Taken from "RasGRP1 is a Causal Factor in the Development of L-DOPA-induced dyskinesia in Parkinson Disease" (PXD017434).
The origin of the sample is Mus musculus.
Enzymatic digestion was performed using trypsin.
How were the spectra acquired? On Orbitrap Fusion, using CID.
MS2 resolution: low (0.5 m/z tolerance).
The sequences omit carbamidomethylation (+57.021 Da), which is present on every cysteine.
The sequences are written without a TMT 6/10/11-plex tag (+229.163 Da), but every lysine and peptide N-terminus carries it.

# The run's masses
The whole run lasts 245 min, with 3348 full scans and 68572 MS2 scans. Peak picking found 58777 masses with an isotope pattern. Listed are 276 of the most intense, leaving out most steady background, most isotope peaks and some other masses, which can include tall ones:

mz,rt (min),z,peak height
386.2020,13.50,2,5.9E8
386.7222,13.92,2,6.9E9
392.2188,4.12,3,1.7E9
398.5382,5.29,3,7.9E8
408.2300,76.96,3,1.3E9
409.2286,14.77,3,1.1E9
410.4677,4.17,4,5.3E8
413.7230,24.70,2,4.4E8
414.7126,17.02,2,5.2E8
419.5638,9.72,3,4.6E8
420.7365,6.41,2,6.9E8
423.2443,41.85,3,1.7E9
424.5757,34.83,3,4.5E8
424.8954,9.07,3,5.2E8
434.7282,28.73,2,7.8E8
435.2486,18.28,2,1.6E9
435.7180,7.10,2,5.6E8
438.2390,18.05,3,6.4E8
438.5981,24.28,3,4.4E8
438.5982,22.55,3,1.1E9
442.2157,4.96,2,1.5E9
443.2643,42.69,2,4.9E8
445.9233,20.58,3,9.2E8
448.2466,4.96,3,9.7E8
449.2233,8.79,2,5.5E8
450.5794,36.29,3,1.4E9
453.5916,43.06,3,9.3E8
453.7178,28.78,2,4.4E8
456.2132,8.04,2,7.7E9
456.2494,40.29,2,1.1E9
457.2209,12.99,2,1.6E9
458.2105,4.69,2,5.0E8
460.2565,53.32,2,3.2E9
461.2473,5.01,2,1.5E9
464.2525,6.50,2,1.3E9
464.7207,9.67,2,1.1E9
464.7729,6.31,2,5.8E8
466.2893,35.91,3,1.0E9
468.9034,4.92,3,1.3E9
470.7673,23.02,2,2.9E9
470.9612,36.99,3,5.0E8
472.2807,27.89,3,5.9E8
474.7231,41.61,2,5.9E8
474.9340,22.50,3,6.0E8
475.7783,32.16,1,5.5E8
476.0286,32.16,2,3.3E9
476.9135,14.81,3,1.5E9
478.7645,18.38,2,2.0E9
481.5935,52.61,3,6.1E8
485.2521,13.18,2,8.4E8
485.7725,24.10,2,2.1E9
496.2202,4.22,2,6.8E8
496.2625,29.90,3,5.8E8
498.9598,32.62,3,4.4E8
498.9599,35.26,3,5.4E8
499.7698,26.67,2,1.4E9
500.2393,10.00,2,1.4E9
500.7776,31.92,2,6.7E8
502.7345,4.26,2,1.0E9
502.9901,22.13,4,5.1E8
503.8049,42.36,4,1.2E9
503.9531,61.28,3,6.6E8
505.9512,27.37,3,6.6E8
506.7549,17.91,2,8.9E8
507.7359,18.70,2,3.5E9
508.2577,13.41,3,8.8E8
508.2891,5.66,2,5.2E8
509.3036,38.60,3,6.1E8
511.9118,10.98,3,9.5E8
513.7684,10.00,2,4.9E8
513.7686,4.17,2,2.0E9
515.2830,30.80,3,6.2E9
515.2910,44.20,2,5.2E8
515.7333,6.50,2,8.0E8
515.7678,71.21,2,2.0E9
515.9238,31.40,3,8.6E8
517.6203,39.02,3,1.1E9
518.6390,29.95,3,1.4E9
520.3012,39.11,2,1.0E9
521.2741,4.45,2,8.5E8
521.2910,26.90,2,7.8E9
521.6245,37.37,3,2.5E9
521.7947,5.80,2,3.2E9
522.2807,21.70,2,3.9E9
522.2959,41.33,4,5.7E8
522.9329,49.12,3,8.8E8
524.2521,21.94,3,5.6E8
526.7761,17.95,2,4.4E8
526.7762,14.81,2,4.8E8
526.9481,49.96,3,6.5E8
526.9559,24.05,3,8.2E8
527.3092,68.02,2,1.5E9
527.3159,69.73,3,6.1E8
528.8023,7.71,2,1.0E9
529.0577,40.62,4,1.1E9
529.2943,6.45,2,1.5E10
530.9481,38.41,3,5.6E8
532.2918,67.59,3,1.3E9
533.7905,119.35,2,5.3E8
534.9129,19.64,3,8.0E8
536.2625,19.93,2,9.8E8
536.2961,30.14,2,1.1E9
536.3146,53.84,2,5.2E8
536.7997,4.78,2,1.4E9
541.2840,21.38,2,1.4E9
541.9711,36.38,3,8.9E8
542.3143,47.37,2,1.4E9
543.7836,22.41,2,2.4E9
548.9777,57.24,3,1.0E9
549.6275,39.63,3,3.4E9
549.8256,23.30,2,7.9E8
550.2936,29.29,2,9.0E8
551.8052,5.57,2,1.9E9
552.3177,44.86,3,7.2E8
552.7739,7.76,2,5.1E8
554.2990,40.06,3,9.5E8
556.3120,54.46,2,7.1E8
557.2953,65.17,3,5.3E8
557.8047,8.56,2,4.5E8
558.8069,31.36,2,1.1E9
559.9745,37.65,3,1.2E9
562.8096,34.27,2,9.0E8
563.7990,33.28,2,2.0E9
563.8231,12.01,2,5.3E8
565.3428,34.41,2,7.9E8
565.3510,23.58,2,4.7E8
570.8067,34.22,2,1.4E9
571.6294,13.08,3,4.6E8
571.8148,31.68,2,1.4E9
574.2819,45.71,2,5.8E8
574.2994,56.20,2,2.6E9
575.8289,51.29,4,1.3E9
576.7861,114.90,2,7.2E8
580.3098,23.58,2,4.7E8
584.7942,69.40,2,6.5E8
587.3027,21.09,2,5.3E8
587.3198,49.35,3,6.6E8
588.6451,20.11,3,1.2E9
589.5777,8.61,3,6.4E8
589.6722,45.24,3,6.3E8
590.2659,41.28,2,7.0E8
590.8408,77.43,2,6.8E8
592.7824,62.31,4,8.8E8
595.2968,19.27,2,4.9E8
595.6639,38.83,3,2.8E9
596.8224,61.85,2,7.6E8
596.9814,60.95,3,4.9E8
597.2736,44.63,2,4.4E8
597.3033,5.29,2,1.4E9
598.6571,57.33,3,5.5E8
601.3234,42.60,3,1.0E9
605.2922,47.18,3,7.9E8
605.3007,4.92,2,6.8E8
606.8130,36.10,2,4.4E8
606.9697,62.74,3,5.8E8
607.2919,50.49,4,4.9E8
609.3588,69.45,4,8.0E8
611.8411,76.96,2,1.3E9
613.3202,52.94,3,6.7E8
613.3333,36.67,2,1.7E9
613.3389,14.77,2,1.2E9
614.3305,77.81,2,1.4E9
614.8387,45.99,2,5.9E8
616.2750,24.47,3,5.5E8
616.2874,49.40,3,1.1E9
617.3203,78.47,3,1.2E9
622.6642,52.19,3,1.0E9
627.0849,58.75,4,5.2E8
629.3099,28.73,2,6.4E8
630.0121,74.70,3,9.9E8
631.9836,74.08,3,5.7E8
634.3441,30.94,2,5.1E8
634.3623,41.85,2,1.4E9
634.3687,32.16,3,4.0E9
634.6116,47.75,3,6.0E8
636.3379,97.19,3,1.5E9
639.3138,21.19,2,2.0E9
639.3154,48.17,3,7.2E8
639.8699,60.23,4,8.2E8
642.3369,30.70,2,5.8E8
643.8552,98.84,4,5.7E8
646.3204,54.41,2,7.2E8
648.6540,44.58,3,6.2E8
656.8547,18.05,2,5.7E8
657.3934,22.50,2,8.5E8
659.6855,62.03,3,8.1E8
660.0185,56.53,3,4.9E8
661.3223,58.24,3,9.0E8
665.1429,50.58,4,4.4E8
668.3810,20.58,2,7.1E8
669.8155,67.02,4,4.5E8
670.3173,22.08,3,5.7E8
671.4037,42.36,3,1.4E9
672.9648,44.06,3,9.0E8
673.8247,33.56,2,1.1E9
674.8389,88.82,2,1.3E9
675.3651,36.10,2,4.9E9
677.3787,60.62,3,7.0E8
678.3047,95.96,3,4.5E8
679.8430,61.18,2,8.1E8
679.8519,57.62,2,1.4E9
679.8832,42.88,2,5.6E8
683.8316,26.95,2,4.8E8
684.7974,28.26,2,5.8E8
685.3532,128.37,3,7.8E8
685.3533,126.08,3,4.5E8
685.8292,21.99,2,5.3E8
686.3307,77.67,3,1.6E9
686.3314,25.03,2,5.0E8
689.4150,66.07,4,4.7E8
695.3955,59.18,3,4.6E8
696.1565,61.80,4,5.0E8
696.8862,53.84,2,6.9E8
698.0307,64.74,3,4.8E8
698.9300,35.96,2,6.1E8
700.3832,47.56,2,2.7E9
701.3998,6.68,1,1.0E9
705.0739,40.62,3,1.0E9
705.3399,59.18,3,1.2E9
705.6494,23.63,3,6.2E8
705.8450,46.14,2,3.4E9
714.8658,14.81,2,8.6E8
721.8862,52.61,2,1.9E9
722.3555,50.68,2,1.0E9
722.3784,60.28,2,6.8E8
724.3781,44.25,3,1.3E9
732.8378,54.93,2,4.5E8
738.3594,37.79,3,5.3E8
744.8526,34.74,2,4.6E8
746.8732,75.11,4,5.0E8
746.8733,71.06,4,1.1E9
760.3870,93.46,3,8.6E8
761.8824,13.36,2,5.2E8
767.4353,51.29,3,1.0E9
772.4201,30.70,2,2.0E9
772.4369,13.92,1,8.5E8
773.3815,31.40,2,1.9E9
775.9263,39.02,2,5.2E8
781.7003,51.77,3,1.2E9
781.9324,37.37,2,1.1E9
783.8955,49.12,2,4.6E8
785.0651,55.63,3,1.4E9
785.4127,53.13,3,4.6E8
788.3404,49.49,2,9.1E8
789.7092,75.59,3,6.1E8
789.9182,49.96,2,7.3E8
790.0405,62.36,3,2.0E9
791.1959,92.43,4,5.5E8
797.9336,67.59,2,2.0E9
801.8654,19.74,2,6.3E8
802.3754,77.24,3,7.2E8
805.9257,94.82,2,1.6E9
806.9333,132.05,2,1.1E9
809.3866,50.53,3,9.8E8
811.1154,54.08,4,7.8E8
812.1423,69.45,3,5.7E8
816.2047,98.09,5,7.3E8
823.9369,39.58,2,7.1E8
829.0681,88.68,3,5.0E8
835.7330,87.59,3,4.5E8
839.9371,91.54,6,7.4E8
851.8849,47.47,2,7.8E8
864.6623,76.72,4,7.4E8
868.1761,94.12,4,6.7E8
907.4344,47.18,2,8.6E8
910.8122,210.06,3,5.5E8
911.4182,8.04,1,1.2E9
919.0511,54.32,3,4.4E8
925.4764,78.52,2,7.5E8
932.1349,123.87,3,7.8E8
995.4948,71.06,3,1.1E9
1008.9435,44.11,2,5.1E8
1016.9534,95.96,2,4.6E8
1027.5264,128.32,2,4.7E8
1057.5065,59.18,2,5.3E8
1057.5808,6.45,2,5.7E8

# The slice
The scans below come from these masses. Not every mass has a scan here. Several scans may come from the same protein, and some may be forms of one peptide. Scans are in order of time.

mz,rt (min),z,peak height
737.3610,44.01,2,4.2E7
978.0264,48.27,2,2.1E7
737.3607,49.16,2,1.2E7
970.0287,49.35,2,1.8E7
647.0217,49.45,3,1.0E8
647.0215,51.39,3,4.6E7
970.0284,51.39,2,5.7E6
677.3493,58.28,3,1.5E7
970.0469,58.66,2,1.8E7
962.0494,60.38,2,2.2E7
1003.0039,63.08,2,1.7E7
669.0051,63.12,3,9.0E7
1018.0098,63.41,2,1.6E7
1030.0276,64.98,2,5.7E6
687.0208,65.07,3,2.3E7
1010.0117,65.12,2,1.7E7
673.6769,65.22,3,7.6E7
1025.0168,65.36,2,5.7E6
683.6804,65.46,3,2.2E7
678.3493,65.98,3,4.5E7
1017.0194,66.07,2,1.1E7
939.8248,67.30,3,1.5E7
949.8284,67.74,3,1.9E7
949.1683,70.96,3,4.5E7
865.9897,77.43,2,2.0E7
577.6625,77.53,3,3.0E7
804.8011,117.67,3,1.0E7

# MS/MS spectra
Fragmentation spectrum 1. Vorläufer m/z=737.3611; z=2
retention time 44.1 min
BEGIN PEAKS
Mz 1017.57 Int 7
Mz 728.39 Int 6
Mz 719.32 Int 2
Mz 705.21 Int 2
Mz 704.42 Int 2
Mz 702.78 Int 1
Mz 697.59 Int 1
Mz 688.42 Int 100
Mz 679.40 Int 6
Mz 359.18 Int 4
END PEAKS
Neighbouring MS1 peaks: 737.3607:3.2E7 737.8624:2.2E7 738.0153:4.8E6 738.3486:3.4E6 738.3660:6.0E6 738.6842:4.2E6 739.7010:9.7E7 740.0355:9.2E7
Call: TSVSSVSAS[+79.9663]PSR
P(correct): 30%
Competing matches: TSVS[+79.9663]SVSASPSR, 5%; TSVSS[+79.9663]VSASPSR, 5%; TS[+79.9663]VSSVSASPSR, 5%
From: Neurofilament heavy polypeptide (Nefh, P19246), if the peptide is right
What each peak is for the leading candidate:
| m/z | ion |
|---|---|
| 359.18 | y3 |
| 1017.57 | b9-98 |
| 688.42 | p-98^2+ |
| 728.39 | p-18^2+ |

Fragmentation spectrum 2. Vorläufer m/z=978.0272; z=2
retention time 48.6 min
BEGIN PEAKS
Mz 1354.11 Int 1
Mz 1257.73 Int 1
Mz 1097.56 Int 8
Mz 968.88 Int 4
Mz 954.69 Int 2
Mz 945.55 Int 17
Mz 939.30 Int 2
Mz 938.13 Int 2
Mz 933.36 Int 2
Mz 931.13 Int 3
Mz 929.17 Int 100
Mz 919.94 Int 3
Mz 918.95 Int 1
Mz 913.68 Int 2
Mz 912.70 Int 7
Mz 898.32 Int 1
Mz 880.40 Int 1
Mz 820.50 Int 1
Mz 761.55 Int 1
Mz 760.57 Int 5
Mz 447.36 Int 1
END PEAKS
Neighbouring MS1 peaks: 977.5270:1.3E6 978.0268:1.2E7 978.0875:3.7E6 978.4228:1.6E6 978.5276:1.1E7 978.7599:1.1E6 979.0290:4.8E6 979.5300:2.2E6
Call: SPGEAKS[+79.9663]PSEAK
P(correct): 80%
Competing matches: S[+79.9663]PGEAKSPSEAK, 10%
From: Neurofilament heavy polypeptide (Nefh, P19246)
What each peak is for the leading candidate:
| m/z | ion |
|---|---|
| 447.36 | y2 |
| 760.57 | y5 |
| 1257.73 | y8-98 |
| 1097.56 | b7-98 |
| 929.17 | p-98^2+ |
| 968.88 | p-18^2+ |
| 761.55 | y5 M+1 |

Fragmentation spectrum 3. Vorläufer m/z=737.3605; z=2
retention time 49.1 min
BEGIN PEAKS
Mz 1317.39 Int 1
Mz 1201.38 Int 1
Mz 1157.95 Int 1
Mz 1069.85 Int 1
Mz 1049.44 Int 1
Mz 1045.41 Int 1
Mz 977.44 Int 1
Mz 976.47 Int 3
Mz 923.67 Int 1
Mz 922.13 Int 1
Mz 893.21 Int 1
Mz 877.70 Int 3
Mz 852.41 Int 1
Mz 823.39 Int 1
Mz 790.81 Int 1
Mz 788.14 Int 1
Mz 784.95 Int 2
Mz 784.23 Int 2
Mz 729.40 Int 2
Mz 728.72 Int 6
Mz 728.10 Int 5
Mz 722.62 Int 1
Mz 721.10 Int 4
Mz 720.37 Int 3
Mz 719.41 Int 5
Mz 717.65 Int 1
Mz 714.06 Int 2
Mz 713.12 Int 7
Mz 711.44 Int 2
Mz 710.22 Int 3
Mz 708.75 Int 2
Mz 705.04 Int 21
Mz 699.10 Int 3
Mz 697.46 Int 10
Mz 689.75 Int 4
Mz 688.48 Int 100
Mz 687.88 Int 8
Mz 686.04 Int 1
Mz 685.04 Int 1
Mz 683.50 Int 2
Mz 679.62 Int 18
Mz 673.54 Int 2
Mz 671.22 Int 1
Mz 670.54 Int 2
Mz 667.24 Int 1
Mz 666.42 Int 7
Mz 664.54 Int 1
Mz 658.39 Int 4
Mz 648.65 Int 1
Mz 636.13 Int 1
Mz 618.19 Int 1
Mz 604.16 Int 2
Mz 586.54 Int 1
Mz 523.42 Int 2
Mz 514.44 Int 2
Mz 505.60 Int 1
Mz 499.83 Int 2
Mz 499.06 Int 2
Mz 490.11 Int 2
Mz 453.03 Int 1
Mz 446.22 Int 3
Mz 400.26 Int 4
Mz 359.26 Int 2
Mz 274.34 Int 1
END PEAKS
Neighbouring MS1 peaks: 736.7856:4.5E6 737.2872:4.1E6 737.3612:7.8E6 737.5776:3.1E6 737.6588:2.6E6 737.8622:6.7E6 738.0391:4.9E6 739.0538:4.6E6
Call: TS[+79.9663]VSSVSASPSR
P(correct): 85%
Competing matches: T[+79.9663]SVSSVSASPSR, 10%
From: Neurofilament heavy polypeptide (Nefh, P19246)
What each peak is for the leading candidate:
| m/z | ion |
|---|---|
| 446.22 | y4 |
| 604.16 | y6 |
| 976.47 | y10 |
| 400.26 | b2-98 |
| 666.42 | b4-18 |
| 688.48 | p-98^2+ |
| 667.24 | b4-18 M+1 |
| 977.44 | y10 M+1 |

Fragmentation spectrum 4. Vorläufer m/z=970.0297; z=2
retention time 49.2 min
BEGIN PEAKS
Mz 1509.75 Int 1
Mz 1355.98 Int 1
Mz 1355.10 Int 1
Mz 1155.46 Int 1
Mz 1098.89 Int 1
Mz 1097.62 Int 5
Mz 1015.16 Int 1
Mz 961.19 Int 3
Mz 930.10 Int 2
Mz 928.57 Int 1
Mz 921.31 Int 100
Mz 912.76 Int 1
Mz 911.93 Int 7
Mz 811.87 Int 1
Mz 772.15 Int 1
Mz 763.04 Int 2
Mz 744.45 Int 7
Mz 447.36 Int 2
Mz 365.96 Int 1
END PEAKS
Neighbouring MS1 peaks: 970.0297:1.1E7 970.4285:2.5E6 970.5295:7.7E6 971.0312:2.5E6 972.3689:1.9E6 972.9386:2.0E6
Call: SPGEAKS[+79.9663]PAEAK
P(correct): 80%
Competing matches: S[+79.9663]PGEAKSPAEAK, 5%
From: Neurofilament heavy polypeptide (Nefh, P19246)
What each peak is for the leading candidate:
| m/z | ion |
|---|---|
| 447.36 | y2 |
| 744.45 | y5 |
| 763.04 | y11-98^2+ |
| 1097.62 | b7-98 |
| 921.31 | p-98^2+ |
| 961.19 | p-18^2+ |

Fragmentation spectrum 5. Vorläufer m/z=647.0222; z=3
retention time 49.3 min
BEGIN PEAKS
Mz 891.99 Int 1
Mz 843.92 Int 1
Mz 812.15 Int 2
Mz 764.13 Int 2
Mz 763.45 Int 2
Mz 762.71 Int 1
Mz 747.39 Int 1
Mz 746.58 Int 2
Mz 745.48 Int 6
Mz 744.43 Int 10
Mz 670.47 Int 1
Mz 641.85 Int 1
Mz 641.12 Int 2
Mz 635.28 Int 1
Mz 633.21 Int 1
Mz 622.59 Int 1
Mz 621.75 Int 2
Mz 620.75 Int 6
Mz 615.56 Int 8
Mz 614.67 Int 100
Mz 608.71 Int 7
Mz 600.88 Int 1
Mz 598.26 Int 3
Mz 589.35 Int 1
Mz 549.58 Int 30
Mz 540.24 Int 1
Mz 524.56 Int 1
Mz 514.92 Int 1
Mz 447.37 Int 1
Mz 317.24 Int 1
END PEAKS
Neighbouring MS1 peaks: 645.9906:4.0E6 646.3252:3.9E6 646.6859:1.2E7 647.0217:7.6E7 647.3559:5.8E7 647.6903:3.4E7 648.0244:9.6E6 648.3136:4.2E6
Call: SPGEAKS[+79.9663]PAEAK
P(correct): 99%
From: Neurofilament heavy polypeptide (Nefh, P19246)
What each peak is:
| m/z | ion |
|---|---|
| 744.43 | y5 |
| 549.58 | b7-98^2+ |
| 614.67 | p-98^3+ |
| 641.12 | p-18^3+ |
| 745.48 | y5 M+1 |

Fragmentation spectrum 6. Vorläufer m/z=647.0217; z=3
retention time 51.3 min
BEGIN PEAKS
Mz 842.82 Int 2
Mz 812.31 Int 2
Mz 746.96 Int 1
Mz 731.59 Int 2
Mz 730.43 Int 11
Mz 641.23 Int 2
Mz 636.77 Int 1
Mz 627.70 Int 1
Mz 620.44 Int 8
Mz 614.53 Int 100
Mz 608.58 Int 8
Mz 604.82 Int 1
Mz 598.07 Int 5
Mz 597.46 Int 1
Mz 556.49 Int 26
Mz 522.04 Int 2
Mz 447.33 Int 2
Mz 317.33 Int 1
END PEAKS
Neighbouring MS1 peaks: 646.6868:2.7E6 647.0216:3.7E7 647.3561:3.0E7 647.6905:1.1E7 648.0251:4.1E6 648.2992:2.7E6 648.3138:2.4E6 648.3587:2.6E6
Call: SPAEAKS[+79.9663]PGEAK
P(correct): 95%
From: Neurofilament heavy polypeptide (Nefh, P19246)
What each peak is:
| m/z | ion |
|---|---|
| 730.43 | y5 |
| 556.49 | b7-98^2+ |
| 614.53 | p-98^3+ |
| 731.59 | y5 M+1 |

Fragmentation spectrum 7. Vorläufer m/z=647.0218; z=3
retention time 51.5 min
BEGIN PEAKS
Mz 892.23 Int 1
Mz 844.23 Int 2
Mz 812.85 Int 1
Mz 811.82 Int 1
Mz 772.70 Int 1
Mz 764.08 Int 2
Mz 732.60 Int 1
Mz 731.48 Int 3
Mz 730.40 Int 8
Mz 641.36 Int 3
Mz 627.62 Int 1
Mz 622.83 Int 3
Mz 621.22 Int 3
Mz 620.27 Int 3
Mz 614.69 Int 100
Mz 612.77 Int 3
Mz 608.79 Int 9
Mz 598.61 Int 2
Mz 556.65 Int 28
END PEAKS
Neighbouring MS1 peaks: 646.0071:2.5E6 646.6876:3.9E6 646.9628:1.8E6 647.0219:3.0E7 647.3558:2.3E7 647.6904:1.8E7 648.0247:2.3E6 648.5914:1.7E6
Call: SPAEAKS[+79.9663]PGEAK
P(correct): 80%
Competing matches: S[+79.9663]PAEAKSPGEAK, 5%
From: Neurofilament heavy polypeptide (Nefh, P19246)
What each peak is for the leading candidate:
| m/z | ion |
|---|---|
| 730.40 | y5 |
| 556.65 | b7-98^2+ |
| 614.69 | p-98^3+ |
| 641.36 | p-18^3+ |
| 731.48 | y5 M+1 |

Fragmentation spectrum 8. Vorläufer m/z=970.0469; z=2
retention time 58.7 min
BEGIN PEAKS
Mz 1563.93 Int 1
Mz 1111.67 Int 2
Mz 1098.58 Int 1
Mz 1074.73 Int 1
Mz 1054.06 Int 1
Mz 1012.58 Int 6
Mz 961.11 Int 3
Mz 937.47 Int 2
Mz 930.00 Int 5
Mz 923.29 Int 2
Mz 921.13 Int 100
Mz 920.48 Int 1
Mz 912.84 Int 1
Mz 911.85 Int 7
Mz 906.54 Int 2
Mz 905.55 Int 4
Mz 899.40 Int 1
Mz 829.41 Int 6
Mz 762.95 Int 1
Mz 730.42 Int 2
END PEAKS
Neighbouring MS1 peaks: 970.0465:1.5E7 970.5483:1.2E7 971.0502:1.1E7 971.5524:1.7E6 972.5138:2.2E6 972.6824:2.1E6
Call: SPATVKS[+79.9663]PGEAK
P(correct): 50%
Competing matches: S[+79.9663]PATVKSPGEAK, 30%; SPAT[+79.9663]VKSPGEAK, 10%
From: Neurofilament heavy polypeptide (Nefh, P19246)
What each peak is for the leading candidate:
| m/z | ion |
|---|---|
| 730.42 | y5 |
| 1111.67 | b7-98 |
| 921.13 | p-98^2+ |
| 961.11 | p-18^2+ |

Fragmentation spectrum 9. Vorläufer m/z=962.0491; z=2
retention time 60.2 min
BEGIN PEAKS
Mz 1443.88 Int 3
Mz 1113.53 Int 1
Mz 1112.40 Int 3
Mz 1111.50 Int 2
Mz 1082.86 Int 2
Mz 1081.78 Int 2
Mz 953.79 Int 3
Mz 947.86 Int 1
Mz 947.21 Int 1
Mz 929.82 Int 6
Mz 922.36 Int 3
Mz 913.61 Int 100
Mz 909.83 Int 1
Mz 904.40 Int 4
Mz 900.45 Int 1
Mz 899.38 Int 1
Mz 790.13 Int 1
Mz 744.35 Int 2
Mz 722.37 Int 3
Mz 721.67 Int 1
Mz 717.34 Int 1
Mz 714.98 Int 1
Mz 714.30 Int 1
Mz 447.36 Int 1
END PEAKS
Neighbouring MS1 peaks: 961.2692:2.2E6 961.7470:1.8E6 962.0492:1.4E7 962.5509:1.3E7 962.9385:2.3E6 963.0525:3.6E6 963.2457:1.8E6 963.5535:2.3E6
Call: SPAEAKS[+79.9663]PAAVK
P(correct): 30%
Competing matches: S[+79.9663]PAEAKSPAAVK, 30%
From: Neurofilament heavy polypeptide (Nefh, P19246), if the peptide is right
What each peak is for the leading candidate: -

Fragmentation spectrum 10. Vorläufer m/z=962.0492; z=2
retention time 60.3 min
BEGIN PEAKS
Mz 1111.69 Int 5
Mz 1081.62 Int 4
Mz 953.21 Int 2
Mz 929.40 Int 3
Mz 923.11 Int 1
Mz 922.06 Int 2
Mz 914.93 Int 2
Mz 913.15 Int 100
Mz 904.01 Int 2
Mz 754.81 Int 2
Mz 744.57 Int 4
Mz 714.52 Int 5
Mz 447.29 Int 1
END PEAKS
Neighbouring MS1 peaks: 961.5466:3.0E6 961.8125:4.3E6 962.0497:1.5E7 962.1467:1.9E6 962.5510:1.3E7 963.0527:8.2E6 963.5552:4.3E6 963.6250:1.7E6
Call: SPAAVKS[+79.9663]PAEAK
P(correct): 70%
Competing matches: S[+79.9663]PAAVKSPAEAK, 15%
From: Neurofilament heavy polypeptide (Nefh, P19246)
What each peak is for the leading candidate:
| m/z | ion |
|---|---|
| 447.29 | y2 |
| 744.57 | y5 |
| 1081.62 | b7-98 |
| 913.15 | p-98^2+ |

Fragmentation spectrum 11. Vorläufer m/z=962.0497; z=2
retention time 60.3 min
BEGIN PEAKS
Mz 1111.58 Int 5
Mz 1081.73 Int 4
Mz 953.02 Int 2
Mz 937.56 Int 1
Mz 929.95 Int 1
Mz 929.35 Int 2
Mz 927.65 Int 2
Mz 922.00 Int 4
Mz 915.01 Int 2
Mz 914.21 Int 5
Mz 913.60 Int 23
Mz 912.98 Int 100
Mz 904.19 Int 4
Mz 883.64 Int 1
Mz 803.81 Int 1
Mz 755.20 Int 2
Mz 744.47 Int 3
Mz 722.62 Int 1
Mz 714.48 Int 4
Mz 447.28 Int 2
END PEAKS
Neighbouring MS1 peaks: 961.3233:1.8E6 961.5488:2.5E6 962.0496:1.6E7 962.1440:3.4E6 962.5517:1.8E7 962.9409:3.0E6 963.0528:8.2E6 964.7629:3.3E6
Call: SPAEAKS[+79.9663]PAAVK
P(correct): 85%
Competing matches: S[+79.9663]PAEAKSPAAVK, 5%
From: Neurofilament heavy polypeptide (Nefh, P19246)
What each peak is for the leading candidate:
| m/z | ion |
|---|---|
| 714.48 | y5 |
| 1111.58 | b7-98 |
| 912.98 | p-98^2+ |

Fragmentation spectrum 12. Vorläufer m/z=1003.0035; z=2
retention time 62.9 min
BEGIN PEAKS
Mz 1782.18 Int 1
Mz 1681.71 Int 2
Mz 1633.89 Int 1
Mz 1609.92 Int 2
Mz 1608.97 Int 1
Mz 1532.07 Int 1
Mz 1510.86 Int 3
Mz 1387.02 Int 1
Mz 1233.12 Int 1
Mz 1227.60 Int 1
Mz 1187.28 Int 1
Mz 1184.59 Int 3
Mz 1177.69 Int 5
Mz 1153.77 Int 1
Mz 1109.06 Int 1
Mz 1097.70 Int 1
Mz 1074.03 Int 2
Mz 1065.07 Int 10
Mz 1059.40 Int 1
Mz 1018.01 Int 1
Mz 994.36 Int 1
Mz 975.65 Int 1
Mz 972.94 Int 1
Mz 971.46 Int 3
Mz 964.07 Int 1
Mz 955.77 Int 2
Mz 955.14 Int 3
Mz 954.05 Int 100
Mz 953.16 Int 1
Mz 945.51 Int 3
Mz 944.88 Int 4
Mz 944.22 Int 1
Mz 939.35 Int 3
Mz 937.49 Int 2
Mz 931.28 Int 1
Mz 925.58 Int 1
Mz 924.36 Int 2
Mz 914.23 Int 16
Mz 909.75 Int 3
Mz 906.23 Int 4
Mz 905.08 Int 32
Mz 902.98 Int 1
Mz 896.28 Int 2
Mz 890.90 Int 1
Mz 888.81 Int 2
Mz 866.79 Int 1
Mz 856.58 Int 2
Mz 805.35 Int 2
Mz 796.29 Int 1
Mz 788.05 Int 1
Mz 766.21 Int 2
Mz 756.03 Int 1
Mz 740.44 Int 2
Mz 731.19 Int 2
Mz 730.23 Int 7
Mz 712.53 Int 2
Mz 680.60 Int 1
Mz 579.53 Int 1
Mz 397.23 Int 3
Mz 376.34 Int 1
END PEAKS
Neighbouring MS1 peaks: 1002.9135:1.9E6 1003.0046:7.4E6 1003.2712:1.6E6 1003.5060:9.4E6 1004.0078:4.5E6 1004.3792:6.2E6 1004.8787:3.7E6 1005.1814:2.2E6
Call: S[+79.9663]PGEAKS[+79.9663]PGEAK
P(correct): 99%
From: Neurofilament heavy polypeptide (Nefh, P19246)
What each peak is:
| m/z | ion |
|---|---|
| 730.23 | y5 |
| 397.23 | b1 |
| 712.53 | y5-18 |
| 1510.86 | y11-98 |
| 1177.69 | b7-98 |
| 766.21 | b11-98^2+ |
| 954.05 | p-98^2+ |
| 731.19 | y5 M+1 |

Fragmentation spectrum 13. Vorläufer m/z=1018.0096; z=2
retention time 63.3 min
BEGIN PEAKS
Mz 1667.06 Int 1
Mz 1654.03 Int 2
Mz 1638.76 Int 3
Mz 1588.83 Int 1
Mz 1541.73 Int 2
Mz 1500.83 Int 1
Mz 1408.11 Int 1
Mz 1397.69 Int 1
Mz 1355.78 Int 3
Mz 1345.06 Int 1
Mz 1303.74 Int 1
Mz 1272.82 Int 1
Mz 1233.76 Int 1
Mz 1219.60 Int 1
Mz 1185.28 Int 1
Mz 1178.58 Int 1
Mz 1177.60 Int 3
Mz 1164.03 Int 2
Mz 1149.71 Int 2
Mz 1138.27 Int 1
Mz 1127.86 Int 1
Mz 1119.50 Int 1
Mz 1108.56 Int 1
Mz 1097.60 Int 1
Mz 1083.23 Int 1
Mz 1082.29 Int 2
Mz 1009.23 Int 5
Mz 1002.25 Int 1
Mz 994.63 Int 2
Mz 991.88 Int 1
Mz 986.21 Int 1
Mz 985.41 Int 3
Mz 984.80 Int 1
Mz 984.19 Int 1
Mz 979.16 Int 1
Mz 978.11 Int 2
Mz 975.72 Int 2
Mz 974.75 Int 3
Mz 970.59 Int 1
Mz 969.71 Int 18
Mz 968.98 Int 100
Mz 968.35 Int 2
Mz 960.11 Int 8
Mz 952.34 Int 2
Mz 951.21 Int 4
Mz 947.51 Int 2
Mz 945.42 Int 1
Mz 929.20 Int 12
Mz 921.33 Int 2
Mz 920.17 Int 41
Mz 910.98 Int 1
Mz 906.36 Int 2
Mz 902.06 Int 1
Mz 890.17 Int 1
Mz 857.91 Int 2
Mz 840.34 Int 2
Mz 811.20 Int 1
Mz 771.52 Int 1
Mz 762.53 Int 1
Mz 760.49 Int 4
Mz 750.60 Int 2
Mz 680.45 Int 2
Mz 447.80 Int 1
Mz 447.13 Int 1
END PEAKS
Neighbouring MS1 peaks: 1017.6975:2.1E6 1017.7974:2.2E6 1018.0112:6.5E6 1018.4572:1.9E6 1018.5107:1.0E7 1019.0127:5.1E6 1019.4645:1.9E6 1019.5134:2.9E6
Call: S[+79.9663]PGEAKSPS[+79.9663]EAK
P(correct): 70%
Competing matches: S[+79.9663]PGEAKS[+79.9663]PSEAK, 25%
From: Neurofilament heavy polypeptide (Nefh, P19246)
What each peak is for the leading candidate:
| m/z | ion |
|---|---|
| 1355.78 | y8 |
| 1638.76 | y11 |
| 680.45 | b4 |
| 1097.60 | b7-98 |
| 1177.60 | b7-18 |
| 968.98 | p-98^2+ |
| 1009.23 | p-18^2+ |

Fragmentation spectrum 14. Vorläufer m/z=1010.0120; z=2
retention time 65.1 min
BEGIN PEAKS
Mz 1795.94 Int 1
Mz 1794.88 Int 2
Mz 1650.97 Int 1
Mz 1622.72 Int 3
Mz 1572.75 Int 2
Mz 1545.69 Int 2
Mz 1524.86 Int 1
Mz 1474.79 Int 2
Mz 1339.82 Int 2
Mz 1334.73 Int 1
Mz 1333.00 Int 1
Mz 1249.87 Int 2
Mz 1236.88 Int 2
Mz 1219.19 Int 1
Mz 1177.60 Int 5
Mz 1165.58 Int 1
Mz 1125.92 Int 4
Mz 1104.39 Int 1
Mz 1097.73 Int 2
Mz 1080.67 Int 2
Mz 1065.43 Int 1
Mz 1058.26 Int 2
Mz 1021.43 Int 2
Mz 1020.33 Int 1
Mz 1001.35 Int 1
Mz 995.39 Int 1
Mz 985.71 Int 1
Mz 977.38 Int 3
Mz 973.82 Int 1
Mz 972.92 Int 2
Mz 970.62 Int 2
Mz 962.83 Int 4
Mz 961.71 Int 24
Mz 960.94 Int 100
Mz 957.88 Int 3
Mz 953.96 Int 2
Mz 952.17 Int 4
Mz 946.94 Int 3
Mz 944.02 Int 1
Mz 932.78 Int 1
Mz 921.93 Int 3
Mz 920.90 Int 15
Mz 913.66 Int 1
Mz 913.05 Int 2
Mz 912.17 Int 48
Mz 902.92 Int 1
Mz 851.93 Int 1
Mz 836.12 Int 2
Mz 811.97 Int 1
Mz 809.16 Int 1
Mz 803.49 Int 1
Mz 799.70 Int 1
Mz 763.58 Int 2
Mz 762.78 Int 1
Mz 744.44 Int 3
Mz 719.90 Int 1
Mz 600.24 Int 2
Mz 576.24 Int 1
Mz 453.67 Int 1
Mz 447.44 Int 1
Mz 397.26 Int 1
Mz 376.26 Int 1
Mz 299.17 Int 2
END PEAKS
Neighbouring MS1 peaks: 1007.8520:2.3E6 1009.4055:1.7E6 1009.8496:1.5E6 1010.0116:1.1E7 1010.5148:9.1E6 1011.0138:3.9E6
Call: S[+79.9663]PGEAKS[+79.9663]PAEAK
P(correct): 99%
From: Neurofilament heavy polypeptide (Nefh, P19246)
What each peak is:
| m/z | ion |
|---|---|
| 744.44 | y5 |
| 1622.72 | y11 |
| 1524.86 | y11-98 |
| 1177.60 | b7-98 |
| 1474.79 | b10-98 |
| 1545.69 | b11-98 |
| 1080.67 | a6 |
| 960.94 | p-98^2+ |

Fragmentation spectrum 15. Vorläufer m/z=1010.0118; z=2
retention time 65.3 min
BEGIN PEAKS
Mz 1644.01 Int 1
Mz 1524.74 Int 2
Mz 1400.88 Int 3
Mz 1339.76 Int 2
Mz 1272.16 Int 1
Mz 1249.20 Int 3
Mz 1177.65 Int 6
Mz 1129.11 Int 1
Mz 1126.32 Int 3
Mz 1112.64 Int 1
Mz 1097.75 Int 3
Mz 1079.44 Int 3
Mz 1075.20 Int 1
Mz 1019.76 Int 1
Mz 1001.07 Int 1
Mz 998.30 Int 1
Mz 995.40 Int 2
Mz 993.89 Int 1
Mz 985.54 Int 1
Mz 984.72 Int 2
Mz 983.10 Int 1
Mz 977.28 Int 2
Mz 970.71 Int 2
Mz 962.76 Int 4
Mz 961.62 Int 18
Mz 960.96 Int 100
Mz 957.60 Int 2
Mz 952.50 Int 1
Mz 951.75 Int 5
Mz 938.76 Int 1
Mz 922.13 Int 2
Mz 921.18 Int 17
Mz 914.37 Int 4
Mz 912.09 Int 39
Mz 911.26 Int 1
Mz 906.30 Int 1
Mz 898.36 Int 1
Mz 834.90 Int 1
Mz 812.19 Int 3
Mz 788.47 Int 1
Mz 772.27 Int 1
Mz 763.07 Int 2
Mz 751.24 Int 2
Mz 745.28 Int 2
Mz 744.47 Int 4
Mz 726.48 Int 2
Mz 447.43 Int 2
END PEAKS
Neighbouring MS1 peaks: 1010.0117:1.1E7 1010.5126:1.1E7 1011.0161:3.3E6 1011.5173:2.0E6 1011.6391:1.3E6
Call: S[+79.9663]PGEAKS[+79.9663]PAEAK
P(correct): 99%
From: Neurofilament heavy polypeptide (Nefh, P19246)
What each peak is:
| m/z | ion |
|---|---|
| 744.47 | y5 |
| 812.19 | y11^2+ |
| 1524.74 | y11-98 |
| 763.07 | y11-98^2+ |
| 1177.65 | b7-98 |
| 960.96 | p-98^2+ |
| 745.28 | y5 M+1 |

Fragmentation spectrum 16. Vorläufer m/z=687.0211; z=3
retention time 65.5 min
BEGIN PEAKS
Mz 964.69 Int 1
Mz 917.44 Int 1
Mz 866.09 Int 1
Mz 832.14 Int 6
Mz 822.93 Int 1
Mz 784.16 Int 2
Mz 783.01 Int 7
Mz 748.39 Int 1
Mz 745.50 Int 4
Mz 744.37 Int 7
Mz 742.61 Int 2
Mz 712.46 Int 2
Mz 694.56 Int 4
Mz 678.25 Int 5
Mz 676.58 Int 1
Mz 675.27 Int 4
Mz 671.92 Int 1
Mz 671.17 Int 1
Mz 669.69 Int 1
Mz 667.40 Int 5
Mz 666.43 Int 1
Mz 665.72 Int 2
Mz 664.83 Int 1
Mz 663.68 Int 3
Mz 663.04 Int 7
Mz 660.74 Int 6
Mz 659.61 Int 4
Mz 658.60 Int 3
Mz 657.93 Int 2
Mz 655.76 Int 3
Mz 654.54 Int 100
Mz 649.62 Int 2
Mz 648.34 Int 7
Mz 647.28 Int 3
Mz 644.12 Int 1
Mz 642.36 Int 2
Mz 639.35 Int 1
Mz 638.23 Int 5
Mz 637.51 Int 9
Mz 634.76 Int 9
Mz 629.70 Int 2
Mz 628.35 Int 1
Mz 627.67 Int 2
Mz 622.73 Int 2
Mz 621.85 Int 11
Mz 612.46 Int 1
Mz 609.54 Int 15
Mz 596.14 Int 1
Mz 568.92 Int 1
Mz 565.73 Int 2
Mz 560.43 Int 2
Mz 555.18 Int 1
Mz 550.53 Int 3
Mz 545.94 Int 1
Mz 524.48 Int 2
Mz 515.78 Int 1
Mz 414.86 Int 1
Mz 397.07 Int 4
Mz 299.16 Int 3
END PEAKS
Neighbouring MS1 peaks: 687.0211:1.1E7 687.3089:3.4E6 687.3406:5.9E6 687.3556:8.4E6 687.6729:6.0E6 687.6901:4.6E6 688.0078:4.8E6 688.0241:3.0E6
Call: S[+79.9663]PAEPKS[+79.9663]PAEAK
P(correct): 99%
From: Neurofilament heavy polypeptide (Nefh, P19246)
What each peak is:
| m/z | ion |
|---|---|
| 647.28 | y4 |
| 744.37 | y5 |
| 634.76 | y7^2+ |
| 832.14 | y11^2+ |
| 397.07 | b1 |
| 783.01 | y11-98^2+ |
| 609.54 | b7-98^2+ |
| 654.54 | p-98^3+ |
| 745.50 | y5 M+1 |

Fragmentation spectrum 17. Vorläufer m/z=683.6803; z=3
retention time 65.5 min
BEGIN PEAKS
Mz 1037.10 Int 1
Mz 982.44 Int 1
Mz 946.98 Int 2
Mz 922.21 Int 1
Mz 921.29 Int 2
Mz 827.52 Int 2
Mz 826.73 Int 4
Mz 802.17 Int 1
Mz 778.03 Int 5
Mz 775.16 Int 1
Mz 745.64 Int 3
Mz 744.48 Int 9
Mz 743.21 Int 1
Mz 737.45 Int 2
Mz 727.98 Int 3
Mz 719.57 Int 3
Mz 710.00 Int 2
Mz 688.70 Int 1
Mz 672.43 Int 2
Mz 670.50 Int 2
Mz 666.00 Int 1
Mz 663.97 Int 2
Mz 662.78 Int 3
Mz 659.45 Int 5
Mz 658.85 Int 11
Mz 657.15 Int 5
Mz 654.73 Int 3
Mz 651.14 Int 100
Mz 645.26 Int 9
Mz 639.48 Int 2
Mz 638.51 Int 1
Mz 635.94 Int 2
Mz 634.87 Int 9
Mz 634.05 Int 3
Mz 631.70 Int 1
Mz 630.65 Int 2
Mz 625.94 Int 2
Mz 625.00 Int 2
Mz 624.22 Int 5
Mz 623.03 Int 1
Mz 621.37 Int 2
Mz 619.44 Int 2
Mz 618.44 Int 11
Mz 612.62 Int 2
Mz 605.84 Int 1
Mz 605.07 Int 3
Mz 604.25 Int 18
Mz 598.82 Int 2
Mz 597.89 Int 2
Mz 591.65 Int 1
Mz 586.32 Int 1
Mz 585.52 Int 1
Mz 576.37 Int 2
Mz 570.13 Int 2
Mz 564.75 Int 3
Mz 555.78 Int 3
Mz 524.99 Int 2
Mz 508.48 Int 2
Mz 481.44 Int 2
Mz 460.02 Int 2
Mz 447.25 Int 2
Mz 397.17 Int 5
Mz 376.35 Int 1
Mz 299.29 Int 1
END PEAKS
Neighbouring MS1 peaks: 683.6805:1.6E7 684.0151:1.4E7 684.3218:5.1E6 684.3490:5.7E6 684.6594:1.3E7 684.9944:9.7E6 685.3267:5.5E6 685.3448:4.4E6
Call: S[+79.9663]PSEAKS[+79.9663]PAEAK
P(correct): 98%
From: Neurofilament heavy polypeptide (Nefh, P19246)
What each peak is:
| m/z | ion |
|---|---|
| 744.48 | y5 |
| 634.87 | y7^2+ |
| 670.50 | y8^2+ |
| 397.17 | b1 |
| 778.03 | y11-98^2+ |
| 604.25 | b7-98^2+ |
| 645.26 | b7-17^2+ |
| 651.14 | p-98^3+ |
| 745.64 | y5 M+1 |

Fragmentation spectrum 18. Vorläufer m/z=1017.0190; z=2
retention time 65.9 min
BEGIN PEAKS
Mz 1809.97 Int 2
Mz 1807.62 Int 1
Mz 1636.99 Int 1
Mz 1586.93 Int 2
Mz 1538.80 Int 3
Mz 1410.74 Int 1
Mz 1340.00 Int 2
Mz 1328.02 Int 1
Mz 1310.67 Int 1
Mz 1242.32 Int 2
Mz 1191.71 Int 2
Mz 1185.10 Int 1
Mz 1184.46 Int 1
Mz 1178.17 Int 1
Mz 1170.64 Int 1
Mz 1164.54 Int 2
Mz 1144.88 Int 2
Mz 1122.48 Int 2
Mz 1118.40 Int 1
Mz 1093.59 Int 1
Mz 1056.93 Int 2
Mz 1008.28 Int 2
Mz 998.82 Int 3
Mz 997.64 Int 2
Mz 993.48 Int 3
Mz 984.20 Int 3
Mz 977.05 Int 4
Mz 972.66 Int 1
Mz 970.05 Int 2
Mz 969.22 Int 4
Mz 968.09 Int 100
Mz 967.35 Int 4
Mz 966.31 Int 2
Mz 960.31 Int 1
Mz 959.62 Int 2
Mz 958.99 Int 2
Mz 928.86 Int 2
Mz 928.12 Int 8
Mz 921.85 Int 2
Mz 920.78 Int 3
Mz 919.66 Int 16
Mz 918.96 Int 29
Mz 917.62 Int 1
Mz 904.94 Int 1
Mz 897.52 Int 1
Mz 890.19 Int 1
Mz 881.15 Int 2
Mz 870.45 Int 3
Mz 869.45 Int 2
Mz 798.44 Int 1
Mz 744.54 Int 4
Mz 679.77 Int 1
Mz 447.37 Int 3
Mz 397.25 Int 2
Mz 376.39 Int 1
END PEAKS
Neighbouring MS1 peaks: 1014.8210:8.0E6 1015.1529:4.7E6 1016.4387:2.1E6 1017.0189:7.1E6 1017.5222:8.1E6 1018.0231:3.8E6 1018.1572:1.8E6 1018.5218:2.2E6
Call: S[+79.9663]PAEAKS[+79.9663]PAEAK
P(correct): 99%
From: Neurofilament heavy polypeptide (Nefh, P19246)
What each peak is:
| m/z | ion |
|---|---|
| 447.37 | y2 |
| 744.54 | y5 |
| 1538.80 | y11-98 |
| 1191.71 | b7-98 |
| 968.09 | p-98^2+ |
| 1008.28 | p-18^2+ |

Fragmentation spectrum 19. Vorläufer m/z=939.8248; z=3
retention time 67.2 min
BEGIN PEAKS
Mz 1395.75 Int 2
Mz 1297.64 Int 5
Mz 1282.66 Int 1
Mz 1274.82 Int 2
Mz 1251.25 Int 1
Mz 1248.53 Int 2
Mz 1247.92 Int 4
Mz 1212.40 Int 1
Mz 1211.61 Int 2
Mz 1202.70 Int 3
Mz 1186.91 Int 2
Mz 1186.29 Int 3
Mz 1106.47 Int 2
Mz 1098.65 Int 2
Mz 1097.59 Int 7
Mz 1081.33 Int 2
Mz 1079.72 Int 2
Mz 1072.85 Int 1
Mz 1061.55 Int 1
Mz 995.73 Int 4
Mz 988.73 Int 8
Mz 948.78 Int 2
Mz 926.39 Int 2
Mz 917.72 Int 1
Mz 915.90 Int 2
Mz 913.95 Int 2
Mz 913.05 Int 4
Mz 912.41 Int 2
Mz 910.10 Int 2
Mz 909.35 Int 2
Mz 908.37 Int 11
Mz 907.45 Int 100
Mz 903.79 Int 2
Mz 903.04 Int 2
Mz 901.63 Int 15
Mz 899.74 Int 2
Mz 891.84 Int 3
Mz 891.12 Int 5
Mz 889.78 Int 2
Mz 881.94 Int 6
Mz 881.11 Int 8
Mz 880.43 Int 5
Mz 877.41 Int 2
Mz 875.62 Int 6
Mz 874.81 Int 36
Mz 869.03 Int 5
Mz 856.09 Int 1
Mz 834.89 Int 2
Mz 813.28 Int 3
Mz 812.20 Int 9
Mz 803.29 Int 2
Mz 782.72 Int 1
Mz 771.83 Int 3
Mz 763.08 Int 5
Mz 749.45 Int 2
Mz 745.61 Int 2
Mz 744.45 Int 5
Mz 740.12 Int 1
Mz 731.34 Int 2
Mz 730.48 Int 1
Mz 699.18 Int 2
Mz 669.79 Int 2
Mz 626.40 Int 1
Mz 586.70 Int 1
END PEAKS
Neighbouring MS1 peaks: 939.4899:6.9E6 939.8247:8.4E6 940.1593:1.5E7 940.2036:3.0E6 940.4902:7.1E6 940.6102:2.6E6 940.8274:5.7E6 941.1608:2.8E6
Call: SPGEAKS[+79.9663]PAEAKS[+79.9663]PGEAK
P(correct): 75%
Competing matches: S[+79.9663]PGEAKSPAEAKS[+79.9663]PGEAK, 20%
From: Neurofilament heavy polypeptide (Nefh, P19246)
What each peak is for the leading candidate:
| m/z | ion |
|---|---|
| 812.20 | y11^2+ |
| 1186.29 | b16^2+ |
| 880.43 | y6-17 |
| 763.08 | y11-98^2+ |
| 1097.59 | b7-98 |
| 995.73 | b13-98^2+ |
| 907.45 | p-98^3+ |
| 1098.65 | b7-98 M+1 |

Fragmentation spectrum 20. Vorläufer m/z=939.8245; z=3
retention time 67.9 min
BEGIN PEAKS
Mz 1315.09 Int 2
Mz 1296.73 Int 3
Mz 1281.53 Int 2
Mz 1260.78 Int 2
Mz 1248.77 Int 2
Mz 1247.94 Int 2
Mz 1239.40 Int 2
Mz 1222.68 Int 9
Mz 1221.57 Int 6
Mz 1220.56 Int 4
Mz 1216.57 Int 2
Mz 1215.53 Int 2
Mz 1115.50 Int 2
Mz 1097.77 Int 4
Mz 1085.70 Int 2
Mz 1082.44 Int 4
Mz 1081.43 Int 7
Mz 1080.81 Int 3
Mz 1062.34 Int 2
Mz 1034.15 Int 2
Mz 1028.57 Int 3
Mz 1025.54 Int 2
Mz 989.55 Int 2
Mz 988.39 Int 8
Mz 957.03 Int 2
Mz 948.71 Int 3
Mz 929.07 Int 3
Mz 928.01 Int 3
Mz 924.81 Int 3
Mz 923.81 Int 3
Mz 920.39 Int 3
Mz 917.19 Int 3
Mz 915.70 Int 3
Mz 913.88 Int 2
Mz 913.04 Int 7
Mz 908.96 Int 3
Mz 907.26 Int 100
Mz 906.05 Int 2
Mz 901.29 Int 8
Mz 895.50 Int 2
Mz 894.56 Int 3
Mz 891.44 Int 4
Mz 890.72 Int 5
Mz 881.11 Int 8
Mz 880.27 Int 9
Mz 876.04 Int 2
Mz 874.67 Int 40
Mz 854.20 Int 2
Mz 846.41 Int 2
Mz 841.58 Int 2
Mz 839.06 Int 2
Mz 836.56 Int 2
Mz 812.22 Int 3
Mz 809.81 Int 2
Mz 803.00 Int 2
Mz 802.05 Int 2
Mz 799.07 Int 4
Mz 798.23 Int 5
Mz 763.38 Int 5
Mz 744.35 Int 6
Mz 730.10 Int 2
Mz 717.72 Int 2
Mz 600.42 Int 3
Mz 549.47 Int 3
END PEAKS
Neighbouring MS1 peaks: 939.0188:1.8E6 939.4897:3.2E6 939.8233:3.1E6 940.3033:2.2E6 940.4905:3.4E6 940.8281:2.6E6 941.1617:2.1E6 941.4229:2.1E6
Call: SPGEAKS[+79.9663]PGEAKS[+79.9663]PAEAK
P(correct): 90%
From: Neurofilament heavy polypeptide (Nefh, P19246)
What each peak is:
| m/z | ion |
|---|---|
| 744.35 | y5 |
| 812.22 | y11^2+ |
| 600.42 | b4 |
| 1028.57 | b6 |
| 1221.57 | b17^2+ |
| 1097.77 | b7-98 |
| 549.47 | b7-98^2+ |
| 988.39 | b13-98^2+ |
| 907.26 | p-98^3+ |

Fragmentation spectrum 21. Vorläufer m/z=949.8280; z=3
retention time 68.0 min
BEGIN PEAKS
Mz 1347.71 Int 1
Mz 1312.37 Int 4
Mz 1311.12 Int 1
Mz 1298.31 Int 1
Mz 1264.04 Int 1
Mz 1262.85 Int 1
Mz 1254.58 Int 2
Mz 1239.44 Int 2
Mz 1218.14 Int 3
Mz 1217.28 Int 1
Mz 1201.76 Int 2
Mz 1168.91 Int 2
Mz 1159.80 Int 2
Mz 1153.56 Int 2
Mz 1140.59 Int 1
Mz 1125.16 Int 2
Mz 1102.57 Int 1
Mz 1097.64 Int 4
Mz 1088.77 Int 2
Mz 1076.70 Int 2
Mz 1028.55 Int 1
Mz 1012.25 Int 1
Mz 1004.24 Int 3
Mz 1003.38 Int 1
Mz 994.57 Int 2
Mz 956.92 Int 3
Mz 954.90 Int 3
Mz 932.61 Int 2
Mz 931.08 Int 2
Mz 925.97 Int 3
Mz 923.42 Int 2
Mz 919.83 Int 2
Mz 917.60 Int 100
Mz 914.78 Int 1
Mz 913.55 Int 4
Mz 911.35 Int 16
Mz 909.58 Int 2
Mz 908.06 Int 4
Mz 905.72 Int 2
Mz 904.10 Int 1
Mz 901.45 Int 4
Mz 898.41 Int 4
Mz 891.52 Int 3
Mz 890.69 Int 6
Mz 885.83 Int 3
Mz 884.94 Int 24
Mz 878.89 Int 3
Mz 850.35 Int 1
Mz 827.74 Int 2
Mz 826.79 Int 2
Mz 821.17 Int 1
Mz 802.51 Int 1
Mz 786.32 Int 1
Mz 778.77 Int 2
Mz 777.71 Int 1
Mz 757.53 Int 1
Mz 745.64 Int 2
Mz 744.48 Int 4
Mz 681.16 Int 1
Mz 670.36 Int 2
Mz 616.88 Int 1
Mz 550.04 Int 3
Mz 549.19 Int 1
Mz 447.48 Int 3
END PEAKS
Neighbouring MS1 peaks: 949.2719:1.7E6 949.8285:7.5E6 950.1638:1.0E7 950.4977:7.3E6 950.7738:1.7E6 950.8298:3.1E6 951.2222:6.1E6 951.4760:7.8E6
Call: SPGEAKS[+79.9663]PSEAKS[+79.9663]PAEAK
P(correct): 75%
Competing matches: S[+79.9663]PGEAKSPSEAKS[+79.9663]PAEAK, 20%
From: Neurofilament heavy polypeptide (Nefh, P19246)
What each peak is for the leading candidate:
| m/z | ion |
|---|---|
| 447.48 | y2 |
| 744.48 | y5 |
| 911.35 | y6 |
| 901.45 | y12-18^2+ |
| 1097.64 | b7-98 |
| 917.60 | p-98^3+ |
| 745.64 | y5 M+1 |

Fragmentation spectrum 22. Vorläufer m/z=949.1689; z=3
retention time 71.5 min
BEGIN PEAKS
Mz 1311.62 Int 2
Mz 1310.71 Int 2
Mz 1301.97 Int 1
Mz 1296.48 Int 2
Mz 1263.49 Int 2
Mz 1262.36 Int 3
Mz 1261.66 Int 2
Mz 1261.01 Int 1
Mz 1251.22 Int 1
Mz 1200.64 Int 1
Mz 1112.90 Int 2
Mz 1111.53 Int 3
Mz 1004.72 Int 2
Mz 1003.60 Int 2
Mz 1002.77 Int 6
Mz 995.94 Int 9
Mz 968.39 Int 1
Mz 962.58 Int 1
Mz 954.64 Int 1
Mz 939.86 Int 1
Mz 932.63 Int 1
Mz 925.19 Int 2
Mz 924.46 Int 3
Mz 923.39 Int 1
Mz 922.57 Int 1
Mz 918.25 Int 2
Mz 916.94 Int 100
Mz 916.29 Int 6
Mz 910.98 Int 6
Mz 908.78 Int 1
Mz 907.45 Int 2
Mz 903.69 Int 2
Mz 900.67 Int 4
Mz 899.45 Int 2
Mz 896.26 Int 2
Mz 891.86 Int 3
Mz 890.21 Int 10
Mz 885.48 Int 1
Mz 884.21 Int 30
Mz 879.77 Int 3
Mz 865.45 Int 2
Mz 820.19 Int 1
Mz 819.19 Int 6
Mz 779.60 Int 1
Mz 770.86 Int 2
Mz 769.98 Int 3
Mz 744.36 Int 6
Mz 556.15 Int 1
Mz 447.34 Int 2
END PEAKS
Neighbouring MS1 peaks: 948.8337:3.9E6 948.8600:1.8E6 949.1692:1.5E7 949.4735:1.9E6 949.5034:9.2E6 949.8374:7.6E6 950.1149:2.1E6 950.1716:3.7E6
Call: S[+79.9663]PAEAKSPAEAKS[+79.9663]PAEAK
P(correct): 50%
Competing matches: SPAEAKS[+79.9663]PAEAKS[+79.9663]PAEAK, 40%
From: Neurofilament heavy polypeptide (Nefh, P19246)
What each peak is for the leading candidate:
| m/z | ion |
|---|---|
| 744.36 | y5 |
| 819.19 | y11^2+ |
| 769.98 | y11-98^2+ |
| 1111.53 | b7-98 |
| 1002.77 | b13-98^2+ |
| 916.94 | p-98^3+ |

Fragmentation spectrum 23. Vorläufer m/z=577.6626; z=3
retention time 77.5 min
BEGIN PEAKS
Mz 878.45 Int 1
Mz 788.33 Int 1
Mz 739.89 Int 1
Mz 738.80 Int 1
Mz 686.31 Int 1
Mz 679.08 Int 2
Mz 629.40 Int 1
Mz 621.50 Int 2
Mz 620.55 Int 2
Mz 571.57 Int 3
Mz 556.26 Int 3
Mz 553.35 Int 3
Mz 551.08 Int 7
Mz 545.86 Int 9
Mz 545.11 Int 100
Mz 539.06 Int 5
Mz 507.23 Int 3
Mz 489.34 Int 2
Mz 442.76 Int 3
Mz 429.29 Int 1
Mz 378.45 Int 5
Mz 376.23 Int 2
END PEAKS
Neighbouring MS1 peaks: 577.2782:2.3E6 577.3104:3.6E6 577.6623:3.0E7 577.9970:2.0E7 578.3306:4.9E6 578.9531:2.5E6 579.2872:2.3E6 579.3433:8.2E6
Call: VKS[+79.9663]EEMIK
P(correct): 99%
From: Neurofilament heavy polypeptide (Nefh, P19246)
What each peak is:
| m/z | ion |
|---|---|
| 376.23 | y1 |
| 489.34 | y2 |
| 878.45 | y5 |
| 556.26 | b5^2+ |
| 378.45 | b3-98^2+ |
| 442.76 | b4-98^2+ |
| 507.23 | b5-98^2+ |
| 545.11 | p-98^3+ |

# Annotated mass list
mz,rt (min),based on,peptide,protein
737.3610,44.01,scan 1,TSVSSVSAS[+79.9663]PSR (only a guess),"Nefh, if the peptide is right"
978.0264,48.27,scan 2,SPGEAKS[+79.9663]PSEAK (site uncertain),Nefh
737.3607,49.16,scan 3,TS[+79.9663]VSSVSASPSR (site uncertain),Nefh
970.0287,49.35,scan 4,SPGEAKS[+79.9663]PAEAK (site uncertain),Nefh
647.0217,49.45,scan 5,SPGEAKS[+79.9663]PAEAK,Nefh
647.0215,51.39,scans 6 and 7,SPAEAKS[+79.9663]PGEAK,Nefh
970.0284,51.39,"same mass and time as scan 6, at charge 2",SPAEAKS[+79.9663]PGEAK,Nefh
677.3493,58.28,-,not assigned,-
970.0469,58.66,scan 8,SPATVKS[+79.9663]PGEAK (site uncertain),Nefh
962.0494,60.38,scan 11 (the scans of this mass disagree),SPAEAKS[+79.9663]PAAVK (site uncertain),Nefh
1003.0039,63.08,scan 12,S[+79.9663]PGEAKS[+79.9663]PGEAK,Nefh
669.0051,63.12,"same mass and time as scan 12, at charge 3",S[+79.9663]PGEAKS[+79.9663]PGEAK,Nefh
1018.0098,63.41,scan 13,S[+79.9663]PGEAKSPS[+79.9663]EAK (site uncertain),Nefh
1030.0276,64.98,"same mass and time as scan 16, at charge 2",S[+79.9663]PAEPKS[+79.9663]PAEAK,Nefh
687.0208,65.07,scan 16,S[+79.9663]PAEPKS[+79.9663]PAEAK,Nefh
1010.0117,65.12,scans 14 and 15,S[+79.9663]PGEAKS[+79.9663]PAEAK,Nefh
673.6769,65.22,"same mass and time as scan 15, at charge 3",S[+79.9663]PGEAKS[+79.9663]PAEAK,Nefh
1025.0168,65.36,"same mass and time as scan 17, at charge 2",S[+79.9663]PSEAKS[+79.9663]PAEAK,Nefh
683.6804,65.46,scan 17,S[+79.9663]PSEAKS[+79.9663]PAEAK,Nefh
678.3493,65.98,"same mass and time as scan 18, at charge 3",S[+79.9663]PAEAKS[+79.9663]PAEAK,Nefh
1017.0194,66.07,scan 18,S[+79.9663]PAEAKS[+79.9663]PAEAK,Nefh
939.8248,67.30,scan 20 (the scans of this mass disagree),SPGEAKS[+79.9663]PGEAKS[+79.9663]PAEAK,Nefh
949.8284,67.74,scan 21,SPGEAKS[+79.9663]PSEAKS[+79.9663]PAEAK (site uncertain),Nefh
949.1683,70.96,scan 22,S[+79.9663]PAEAKSPAEAKS[+79.9663]PAEAK (site uncertain),Nefh
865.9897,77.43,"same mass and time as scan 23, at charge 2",VKS[+79.9663]EEMIK,Nefh
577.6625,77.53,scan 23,VKS[+79.9663]EEMIK,Nefh
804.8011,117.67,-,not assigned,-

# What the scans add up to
- Scans 2, 3, 4, 5, 6, 7, 8, 10, 11, 12, 13, 14, 15, 16, 17, 18, 19, 20, 21, 22 and 23: 16 peptides of Neurofilament heavy polypeptide (Nefh, P19246). These scans cover residues 53-64, 436-443, 523-546, 565-576, 583-618 and 721-738 of its 1090 residues. Scans 1 and 9 may belong here too.